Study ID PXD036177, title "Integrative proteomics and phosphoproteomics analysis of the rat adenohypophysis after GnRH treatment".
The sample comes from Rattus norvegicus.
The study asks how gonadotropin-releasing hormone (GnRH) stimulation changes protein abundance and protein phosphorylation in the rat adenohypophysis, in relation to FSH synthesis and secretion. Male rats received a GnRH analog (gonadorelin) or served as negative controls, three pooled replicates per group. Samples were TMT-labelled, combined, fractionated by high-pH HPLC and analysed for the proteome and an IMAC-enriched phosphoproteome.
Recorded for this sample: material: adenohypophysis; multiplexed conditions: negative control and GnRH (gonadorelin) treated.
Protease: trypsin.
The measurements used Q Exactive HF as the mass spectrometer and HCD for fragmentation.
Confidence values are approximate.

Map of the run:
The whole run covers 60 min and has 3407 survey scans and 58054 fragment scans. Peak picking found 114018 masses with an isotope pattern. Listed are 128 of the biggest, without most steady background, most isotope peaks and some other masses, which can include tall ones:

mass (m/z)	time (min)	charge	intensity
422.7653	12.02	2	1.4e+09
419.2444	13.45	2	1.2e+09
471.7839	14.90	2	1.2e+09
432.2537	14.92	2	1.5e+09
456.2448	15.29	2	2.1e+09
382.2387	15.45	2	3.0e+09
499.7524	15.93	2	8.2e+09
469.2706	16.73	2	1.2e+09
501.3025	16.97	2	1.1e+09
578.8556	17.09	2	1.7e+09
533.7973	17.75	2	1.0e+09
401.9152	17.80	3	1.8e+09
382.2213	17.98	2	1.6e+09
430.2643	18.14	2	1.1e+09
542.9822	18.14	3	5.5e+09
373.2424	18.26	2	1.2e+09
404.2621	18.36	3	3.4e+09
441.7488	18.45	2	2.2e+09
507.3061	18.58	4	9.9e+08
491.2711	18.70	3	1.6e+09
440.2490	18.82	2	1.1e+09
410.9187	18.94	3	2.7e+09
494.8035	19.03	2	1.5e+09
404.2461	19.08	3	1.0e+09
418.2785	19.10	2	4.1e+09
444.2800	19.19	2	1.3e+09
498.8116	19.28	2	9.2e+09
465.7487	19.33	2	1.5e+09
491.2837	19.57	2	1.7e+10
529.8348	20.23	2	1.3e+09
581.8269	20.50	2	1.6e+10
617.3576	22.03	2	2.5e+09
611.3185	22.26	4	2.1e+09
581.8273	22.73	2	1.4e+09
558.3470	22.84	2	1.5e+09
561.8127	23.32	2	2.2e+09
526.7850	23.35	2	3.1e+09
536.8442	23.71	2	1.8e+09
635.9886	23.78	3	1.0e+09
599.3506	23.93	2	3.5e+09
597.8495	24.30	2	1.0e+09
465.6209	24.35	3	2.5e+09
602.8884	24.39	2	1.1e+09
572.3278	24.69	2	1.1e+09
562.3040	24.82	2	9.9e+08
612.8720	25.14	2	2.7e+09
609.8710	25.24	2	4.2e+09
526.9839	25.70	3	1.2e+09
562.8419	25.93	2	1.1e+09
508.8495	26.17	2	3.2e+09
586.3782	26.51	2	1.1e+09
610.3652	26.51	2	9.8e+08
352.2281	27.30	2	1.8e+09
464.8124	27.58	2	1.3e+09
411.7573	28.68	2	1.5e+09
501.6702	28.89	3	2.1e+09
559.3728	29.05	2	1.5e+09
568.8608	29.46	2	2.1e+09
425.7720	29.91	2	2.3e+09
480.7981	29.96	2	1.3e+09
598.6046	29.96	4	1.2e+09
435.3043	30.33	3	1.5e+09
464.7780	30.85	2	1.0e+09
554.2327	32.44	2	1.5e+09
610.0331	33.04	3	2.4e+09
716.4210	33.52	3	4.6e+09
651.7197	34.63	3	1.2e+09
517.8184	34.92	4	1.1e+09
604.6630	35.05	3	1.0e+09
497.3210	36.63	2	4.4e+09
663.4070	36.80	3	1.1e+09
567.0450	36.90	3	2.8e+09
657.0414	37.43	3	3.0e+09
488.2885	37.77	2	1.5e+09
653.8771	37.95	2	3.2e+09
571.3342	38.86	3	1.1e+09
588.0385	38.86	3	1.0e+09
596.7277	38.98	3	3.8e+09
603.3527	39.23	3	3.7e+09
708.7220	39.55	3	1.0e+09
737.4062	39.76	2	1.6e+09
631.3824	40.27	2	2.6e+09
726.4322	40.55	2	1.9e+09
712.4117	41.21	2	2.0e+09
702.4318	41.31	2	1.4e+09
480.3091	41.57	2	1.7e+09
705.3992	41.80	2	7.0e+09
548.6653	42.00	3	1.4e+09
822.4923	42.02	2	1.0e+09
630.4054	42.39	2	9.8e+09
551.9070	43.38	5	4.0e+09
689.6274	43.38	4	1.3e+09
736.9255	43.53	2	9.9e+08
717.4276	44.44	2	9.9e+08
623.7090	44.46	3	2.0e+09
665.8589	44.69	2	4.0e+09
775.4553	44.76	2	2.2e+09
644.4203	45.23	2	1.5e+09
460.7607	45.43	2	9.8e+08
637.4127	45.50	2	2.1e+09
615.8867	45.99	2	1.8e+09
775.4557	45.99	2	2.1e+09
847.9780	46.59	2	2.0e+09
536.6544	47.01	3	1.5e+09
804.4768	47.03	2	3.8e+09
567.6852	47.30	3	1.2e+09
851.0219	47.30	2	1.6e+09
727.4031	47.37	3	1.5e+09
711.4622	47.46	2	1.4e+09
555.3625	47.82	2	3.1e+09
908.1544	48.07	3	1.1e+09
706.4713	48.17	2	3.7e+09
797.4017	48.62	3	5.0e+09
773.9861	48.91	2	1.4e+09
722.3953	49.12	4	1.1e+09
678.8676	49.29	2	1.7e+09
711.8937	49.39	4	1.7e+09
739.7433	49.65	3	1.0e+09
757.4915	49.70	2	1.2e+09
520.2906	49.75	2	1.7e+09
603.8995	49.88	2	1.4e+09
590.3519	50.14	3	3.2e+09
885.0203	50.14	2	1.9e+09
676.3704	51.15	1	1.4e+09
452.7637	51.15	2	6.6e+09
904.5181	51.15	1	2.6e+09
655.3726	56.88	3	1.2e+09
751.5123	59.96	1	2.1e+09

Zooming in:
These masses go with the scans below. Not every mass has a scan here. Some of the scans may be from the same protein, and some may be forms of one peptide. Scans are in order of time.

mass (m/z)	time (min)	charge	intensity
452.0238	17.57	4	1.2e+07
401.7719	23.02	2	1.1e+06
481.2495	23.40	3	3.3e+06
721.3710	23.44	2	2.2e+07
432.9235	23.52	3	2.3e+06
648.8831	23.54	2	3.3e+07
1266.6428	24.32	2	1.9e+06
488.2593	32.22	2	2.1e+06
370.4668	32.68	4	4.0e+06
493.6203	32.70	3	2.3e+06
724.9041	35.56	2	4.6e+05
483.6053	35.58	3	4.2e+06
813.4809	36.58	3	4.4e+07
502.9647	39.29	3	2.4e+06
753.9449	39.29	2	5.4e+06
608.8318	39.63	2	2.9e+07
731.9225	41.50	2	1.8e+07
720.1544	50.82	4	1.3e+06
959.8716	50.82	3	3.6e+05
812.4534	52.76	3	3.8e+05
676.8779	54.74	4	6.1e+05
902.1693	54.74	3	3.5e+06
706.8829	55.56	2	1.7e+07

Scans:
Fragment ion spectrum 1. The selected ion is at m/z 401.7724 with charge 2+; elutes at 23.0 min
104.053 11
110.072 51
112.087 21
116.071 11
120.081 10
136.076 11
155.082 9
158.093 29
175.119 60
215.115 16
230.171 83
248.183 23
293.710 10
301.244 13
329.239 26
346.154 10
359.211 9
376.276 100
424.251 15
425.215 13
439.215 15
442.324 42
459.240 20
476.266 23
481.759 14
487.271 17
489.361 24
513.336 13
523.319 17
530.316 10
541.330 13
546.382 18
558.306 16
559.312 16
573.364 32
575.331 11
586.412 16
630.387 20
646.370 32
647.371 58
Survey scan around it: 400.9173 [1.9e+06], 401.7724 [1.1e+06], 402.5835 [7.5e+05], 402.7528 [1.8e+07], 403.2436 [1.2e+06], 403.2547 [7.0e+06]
Interpretation: unknown

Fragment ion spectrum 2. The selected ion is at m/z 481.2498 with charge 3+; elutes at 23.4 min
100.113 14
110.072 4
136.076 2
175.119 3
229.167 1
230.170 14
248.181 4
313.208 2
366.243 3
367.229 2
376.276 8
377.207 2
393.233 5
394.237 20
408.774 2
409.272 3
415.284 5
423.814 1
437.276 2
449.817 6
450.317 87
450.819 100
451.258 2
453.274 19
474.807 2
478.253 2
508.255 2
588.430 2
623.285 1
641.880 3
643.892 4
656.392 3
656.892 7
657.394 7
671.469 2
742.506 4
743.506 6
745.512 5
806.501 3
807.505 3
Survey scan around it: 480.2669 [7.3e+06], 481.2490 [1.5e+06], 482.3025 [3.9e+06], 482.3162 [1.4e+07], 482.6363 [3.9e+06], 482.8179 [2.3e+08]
Interpretation: [TMT6plex]-M[Oxidation]TISQQEFGR
ID confidence: strong, 90%
From: 26S proteasome non-ATPase regulatory subunit 4 (Psmd4, A6K2U1)
Explained peaks:
mz,ion
175.119,y1
508.255,y4
377.207,b1
478.253,b2
230.170,cleaved tag

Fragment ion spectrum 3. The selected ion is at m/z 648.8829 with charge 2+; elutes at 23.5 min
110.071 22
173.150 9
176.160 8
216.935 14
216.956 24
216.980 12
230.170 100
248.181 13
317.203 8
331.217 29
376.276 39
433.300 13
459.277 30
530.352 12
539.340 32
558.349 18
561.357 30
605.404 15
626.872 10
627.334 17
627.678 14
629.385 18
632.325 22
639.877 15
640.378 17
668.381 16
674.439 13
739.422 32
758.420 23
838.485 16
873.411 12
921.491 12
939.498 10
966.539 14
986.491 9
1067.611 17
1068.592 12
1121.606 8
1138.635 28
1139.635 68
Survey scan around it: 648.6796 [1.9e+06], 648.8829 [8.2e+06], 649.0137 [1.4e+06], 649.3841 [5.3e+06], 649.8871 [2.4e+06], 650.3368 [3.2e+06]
Interpretation: [TMT6plex]-TQVAEYK[TMT6plex]
ID confidence: very strong, 99%
From: Golgi integral membrane protein 4 (Golim4, Q5BJK8)
Explained peaks:
mz,ion
376.276,y1
539.340,y2
668.381,y3
739.422,y4
838.485,y5
966.539,y6
331.217,b1
459.277,b2
558.349,b3
629.385,b4
758.420,b5
921.491,b6
530.352,a3
639.877,p-18^2
640.378,p-17^2
230.170,cleaved tag

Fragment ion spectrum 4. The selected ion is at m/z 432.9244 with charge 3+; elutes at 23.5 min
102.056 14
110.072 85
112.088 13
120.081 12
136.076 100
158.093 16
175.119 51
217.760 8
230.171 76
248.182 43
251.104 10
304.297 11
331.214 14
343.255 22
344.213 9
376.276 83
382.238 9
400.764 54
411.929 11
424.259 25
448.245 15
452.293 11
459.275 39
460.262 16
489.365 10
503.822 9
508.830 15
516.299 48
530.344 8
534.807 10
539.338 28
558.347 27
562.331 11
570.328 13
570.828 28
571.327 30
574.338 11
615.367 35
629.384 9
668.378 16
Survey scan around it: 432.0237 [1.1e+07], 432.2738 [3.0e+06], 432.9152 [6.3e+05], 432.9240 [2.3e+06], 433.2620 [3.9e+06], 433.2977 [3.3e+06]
Same neutral mass as scan 3, in a different charge state and at about the same time. Shared peaks include scan 3's b1, b2, b3, b4, y1, y2 and y3.
Interpretation: [TMT6plex]-TQVAEYK[TMT6plex]
ID confidence: very strong, 99%
From: Golgi integral membrane protein 4 (Golim4, Q5BJK8)
Explained peaks:
mz,ion
376.276,y1
539.338,y2
668.378,y3
331.214,b1
459.275,b2
558.347,b3
629.384,b4
530.344,a3
102.056,E immonium
136.076,Y immonium
230.171,cleaved tag

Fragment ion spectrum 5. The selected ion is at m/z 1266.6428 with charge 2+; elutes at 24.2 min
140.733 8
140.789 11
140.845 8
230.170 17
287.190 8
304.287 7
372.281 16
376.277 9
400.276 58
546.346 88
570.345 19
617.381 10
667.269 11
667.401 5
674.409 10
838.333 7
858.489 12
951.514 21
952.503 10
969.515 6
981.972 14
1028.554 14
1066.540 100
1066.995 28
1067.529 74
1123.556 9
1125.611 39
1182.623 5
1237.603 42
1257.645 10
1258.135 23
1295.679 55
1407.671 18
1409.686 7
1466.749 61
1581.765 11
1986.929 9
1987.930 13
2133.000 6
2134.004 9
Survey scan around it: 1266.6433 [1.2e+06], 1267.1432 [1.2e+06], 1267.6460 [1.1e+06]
Interpretation: no peptide assigned

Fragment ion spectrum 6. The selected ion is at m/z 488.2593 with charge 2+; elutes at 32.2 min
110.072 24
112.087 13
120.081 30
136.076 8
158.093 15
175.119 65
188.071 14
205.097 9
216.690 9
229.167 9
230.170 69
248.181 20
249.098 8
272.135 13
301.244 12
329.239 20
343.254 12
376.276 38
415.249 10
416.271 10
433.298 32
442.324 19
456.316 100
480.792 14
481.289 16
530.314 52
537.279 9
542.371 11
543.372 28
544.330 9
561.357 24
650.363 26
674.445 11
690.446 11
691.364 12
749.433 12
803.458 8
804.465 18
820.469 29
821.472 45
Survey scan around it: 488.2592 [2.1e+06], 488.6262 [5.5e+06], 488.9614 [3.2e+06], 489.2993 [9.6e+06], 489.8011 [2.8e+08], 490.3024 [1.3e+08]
Interpretation: unknown

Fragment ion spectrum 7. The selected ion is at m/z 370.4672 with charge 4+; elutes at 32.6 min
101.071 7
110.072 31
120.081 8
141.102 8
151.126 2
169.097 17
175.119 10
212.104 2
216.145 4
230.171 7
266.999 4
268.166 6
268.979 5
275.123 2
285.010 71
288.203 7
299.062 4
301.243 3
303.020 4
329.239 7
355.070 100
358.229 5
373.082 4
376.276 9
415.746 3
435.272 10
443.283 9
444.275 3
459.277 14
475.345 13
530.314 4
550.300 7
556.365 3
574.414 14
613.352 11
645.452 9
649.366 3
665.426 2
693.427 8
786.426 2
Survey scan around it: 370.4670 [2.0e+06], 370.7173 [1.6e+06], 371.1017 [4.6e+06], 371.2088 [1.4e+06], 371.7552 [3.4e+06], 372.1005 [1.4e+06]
Interpretation: [TMT6plex]-VNLHHVDFLR
ID confidence: very strong, 99%
From: Family with sequence similarity 83, member H (Fam83h, A0A0G2K8J4)
Explained peaks:
mz,ion
175.119,y1
288.203,y2
435.272,y3
550.300,y4
649.366,y5
786.426,y6
329.239,b1
443.283,b2
556.365,b3
693.427,b4
415.746,b5^2
301.243,a1
110.072,H immonium
120.081,F immonium
230.171,cleaved tag

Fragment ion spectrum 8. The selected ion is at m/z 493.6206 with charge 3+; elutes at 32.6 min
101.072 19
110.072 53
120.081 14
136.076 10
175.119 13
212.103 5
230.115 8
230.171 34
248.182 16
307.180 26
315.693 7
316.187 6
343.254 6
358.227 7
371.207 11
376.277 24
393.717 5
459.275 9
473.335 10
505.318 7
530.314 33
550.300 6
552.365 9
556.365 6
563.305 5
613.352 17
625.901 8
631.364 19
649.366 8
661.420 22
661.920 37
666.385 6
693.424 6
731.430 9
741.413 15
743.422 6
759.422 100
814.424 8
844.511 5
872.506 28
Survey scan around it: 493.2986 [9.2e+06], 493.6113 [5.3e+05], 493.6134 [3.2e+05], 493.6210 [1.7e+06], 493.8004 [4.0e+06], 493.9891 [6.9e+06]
Same neutral mass as scan 7, at another charge and at about the same time. The peaks in common include that scan's b3, b4, y1, y4 and y5.
Interpretation: [TMT6plex]-VNLHHVDFLR
ID confidence: very strong, 99%
From: Family with sequence similarity 83, member H (Fam83h, A0A0G2K8J4)
Explained peaks:
mz,ion
175.119,y1
550.300,y4
649.366,y5
393.717,y6^2
556.365,b3
693.424,b4
110.072,H immonium
120.081,F immonium
230.171,cleaved tag

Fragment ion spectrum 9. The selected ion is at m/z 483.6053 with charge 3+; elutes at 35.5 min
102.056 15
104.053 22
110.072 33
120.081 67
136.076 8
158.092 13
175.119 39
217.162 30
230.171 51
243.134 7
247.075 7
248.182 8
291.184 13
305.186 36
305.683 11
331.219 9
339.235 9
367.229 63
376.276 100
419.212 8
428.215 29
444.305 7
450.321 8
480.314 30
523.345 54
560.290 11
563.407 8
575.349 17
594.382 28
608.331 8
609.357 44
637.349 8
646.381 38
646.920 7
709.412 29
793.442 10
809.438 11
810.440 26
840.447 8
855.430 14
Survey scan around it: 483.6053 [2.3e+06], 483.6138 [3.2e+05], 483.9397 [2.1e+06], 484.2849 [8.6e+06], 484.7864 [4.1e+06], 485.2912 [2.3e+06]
Interpretation: [TMT6plex]-HLEMDAFK[TMT6plex]
ID confidence: very strong, 99%
From: Family with sequence similarity 83, member H (Fam83h, A0A0G2K8J4)
Explained peaks:
mz,ion
376.276,y1
523.345,y2
594.382,y3
709.412,y4
840.447,y5
367.229,b1
480.314,b2
609.357,b3
305.186,b3^2
855.430,b5
428.215,b5^2
419.212,b5-18^2
339.235,a1
243.134,internal LE
247.075,internal MD
102.056,E immonium
104.053,M immonium
110.072,H immonium
120.081,F immonium
230.171,cleaved tag

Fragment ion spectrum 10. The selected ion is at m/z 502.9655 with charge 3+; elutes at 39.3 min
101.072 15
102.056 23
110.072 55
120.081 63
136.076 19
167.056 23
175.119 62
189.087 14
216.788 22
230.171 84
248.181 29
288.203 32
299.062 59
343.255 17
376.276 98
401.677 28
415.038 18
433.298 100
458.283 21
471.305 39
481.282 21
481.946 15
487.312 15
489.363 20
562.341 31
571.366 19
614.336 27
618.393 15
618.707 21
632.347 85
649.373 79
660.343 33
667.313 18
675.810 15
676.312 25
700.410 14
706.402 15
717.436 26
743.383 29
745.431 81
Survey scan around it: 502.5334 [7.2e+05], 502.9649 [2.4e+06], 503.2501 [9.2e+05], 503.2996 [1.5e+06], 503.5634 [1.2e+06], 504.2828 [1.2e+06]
Interpretation: [TMT6plex]-LDSSIISEGK[TMT6plex]
ID confidence: very strong, 99%
From: Cell division cycle protein 27 homolog (Cdc27, Q4V8A2)
Explained peaks:
mz,ion
376.276,y1
433.298,y2
562.341,y3
649.373,y4
343.255,b1
458.283,b2
632.347,b4
745.431,b5
614.336,b4-18
717.436,a5
102.056,E immonium
230.171,cleaved tag

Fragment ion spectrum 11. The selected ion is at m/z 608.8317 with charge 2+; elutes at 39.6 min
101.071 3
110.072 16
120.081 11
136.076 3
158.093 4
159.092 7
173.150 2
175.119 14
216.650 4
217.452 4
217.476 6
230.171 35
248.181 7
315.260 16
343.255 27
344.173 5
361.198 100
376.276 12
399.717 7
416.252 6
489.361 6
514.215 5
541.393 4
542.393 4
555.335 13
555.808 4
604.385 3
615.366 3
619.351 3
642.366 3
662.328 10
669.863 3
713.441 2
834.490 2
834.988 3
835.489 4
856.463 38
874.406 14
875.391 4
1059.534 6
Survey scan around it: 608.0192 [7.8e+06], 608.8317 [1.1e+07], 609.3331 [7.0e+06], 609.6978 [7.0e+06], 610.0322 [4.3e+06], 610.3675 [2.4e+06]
Interpretation: [TMT6plex]-LPDSVDWR
ID confidence: very strong, 98%
From: Cathepsin S (Ctss, Q02765)
Explained peaks:
mz,ion
175.119,y1
361.198,y2
662.328,y5
874.406,y7
343.255,b1
555.335,b3
642.366,b4
856.463,b6
158.093,y1-17
344.173,y2-17
315.260,a1
514.215,internal PDSVD
159.092,W immonium
230.171,cleaved tag

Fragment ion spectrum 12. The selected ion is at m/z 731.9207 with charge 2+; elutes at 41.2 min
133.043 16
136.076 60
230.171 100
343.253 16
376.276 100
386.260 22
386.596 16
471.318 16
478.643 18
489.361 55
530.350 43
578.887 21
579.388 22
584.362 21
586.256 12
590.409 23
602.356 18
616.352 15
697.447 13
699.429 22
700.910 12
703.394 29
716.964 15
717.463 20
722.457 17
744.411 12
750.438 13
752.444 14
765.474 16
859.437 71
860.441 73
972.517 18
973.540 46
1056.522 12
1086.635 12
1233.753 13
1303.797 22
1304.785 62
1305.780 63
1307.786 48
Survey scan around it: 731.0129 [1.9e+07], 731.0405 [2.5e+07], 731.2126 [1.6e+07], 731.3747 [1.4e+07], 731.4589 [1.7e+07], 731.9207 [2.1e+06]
Interpretation: [TMT6plex]-VTWAGDLDK[TMT6plex]
ID confidence: moderate, 70%
From: Myelin protein zero-like protein 1 (Mpzl1, Q6AYT8), if the peptide is right
Explained peaks:
mz,ion
376.276,y1
744.411,b5
859.437,b6
972.517,b7
230.171,cleaved tag
860.441,b6 isotope

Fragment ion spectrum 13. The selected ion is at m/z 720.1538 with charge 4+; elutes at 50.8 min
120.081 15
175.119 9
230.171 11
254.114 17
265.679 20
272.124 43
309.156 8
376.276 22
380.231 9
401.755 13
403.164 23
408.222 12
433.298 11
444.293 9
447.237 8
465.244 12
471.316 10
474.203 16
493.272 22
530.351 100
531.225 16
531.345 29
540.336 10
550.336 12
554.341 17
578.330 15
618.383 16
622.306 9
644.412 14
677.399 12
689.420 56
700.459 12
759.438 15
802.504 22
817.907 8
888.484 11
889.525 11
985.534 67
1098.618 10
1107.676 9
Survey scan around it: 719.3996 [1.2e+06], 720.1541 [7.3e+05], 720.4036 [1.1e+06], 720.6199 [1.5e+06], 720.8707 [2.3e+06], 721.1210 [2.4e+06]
Interpretation: [Acetyl]-ASAMAGAGPAPGLPVAGGPVVPGPGVGIPGK[TMT6plex]
ID confidence: strong, 90%
From: RNA-binding protein 42 (Rbm42, Q6AXT7)
Explained peaks:
mz,ion
376.276,y1
433.298,y2
530.351,y3
265.679,y3^2
700.459,y5
1107.676,y10
554.341,y10^2
272.124,b3
403.164,b4
474.203,b5
531.225,b6
254.114,b3-18
309.156,internal PGPG
408.222,internal PGPGV
465.244,internal PGPGVG
230.171,cleaved tag
Probably mixed in: [TMT6plex]-QLFALSC[Carbamidomethyl]AAEEQGM[Oxidation]LPEDLSGVIR, 4+, precursor 720.62. Ions: y1 175.119, y4 444.293, b2 471.316, b3 618.383, y6 644.412, b4 689.420, y7 759.438, b5 802.504, y8 888.484, y9 985.534, y10 1098.618

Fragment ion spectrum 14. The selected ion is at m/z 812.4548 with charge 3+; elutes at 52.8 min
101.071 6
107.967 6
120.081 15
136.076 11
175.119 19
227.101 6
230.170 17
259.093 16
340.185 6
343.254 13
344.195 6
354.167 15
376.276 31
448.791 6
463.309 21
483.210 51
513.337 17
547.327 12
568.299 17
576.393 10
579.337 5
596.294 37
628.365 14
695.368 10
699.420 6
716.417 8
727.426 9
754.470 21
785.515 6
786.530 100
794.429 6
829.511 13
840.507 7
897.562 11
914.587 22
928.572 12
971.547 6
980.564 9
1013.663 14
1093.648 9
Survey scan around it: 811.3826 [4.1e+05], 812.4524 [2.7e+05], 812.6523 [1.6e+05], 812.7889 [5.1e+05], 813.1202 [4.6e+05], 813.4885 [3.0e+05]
Interpretation: [TMT6plex]-LPEFIVQTGSYMLVDHK[TMT6plex]
ID confidence: very strong, 99%
From: Retrotransposon Gag like 8A (Rtl8a, Q3KR52)
Explained peaks:
mz,ion
376.276,y1
513.337,y2
628.365,y3
727.426,y4
840.507,y5
971.547,y6
343.254,b1
716.417,b4
829.511,b5
928.572,b6
101.071,Q immonium
120.081,F immonium
136.076,Y immonium
230.170,cleaved tag

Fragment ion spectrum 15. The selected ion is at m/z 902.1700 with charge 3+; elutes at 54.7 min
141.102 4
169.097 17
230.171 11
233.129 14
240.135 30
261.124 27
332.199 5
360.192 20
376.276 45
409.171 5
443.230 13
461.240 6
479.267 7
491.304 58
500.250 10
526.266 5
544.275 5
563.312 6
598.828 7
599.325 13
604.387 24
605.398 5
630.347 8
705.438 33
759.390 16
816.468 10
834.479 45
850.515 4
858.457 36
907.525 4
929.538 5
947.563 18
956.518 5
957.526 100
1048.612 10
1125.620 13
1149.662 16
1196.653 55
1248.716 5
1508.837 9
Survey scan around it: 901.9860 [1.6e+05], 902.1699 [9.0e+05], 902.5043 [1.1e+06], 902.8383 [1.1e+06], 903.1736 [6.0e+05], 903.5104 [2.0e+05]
Interpretation: [TMT6plex]-WVDEVVPAAPYVTTLETLDK[TMT6plex]
ID confidence: very strong, 99%
From: Ethanolamine-phosphate cytidylyltransferase (Pcyt2, O88637)
Explained peaks:
mz,ion
376.276,y1
491.304,y2
604.387,y3
705.438,y4
834.479,y5
947.563,y6
1048.612,y7
1149.662,y8
1508.837,y11
630.347,b3
759.390,b4
858.457,b5
957.526,b6
1125.620,b8
1196.653,b9
816.468,y5-18
141.102,internal PA-28
169.097,internal PA
233.129,internal PY-28
240.135,internal PAA
261.124,internal PY
360.192,internal PYV
461.240,internal PYVT
500.250,internal PAAPY
230.171,cleaved tag

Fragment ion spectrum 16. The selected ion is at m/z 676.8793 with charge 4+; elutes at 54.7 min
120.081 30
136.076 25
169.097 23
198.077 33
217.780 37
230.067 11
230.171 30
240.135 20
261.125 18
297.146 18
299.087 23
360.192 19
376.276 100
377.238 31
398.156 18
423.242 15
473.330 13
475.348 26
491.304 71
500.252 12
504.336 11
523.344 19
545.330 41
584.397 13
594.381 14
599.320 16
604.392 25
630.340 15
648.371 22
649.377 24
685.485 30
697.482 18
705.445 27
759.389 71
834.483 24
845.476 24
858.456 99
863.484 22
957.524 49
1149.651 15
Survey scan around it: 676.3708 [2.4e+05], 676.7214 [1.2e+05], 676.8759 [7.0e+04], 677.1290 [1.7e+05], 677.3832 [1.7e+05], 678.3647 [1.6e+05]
Same neutral mass as scan 15, in a different charge state and at about the same time. Shared peaks include that scan's b5, b6, y1, y2, y3, y4, y5 and y8.
Interpretation: [TMT6plex]-WVDEVVPAAPYVTTLETLDK[TMT6plex]
ID confidence: very strong, 99%
From: Ethanolamine-phosphate cytidylyltransferase (Pcyt2, O88637)
Explained peaks:
mz,ion
376.276,y1
491.304,y2
604.392,y3
705.445,y4
834.483,y5
1149.651,y8
630.340,b3
759.389,b4
858.456,b5
957.524,b6
169.097,internal PA
240.135,internal PAA
261.125,internal PY
360.192,internal PYV
500.252,internal PAAPY
599.320,internal PAAPYV
136.076,Y immonium
230.171,cleaved tag

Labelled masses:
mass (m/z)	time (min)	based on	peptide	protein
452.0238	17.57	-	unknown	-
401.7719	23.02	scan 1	unknown	-
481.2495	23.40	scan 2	[TMT6plex]-M[Oxidation]TISQQEFGR	Psmd4
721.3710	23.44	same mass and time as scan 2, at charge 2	[TMT6plex]-M[Oxidation]TISQQEFGR	Psmd4
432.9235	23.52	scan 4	[TMT6plex]-TQVAEYK[TMT6plex]	Golim4
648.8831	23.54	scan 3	[TMT6plex]-TQVAEYK[TMT6plex]	Golim4
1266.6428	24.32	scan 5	unknown	-
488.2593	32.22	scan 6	unknown	-
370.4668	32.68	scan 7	[TMT6plex]-VNLHHVDFLR	Fam83h
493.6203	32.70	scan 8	[TMT6plex]-VNLHHVDFLR	Fam83h
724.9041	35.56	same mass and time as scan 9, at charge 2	[TMT6plex]-HLEMDAFK[TMT6plex]	Fam83h
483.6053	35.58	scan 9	[TMT6plex]-HLEMDAFK[TMT6plex]	Fam83h
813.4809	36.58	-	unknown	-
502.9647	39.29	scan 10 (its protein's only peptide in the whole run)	[TMT6plex]-LDSSIISEGK[TMT6plex]	Cdc27 (rests on one peptide)
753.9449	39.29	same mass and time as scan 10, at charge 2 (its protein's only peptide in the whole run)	[TMT6plex]-LDSSIISEGK[TMT6plex]	Cdc27 (rests on one peptide)
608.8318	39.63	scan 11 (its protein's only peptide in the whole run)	[TMT6plex]-LPDSVDWR	Ctss (rests on one peptide)
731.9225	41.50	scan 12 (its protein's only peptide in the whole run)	[TMT6plex]-VTWAGDLDK[TMT6plex] (uncertain)	Mpzl1, if the peptide is right (rests on one peptide)
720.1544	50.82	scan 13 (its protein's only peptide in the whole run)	[Acetyl]-ASAMAGAGPAPGLPVAGGPVVPGPGVGIPGK[TMT6plex]	Rbm42 (rests on one peptide)
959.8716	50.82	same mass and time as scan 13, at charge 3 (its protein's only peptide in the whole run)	[Acetyl]-ASAMAGAGPAPGLPVAGGPVVPGPGVGIPGK[TMT6plex]	Rbm42 (rests on one peptide)
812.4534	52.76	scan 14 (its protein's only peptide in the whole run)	[TMT6plex]-LPEFIVQTGSYMLVDHK[TMT6plex]	Rtl8a (rests on one peptide)
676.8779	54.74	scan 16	[TMT6plex]-WVDEVVPAAPYVTTLETLDK[TMT6plex]	Pcyt2
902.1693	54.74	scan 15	[TMT6plex]-WVDEVVPAAPYVTTLETLDK[TMT6plex]	Pcyt2
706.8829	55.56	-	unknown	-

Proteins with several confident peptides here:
- Scans 7, 8 and 9: 2 peptides of Family with sequence similarity 83, member H (Fam83h, A0A0G2K8J4). These scans cover residues 417-426 and 618-625 of its 1428 residues.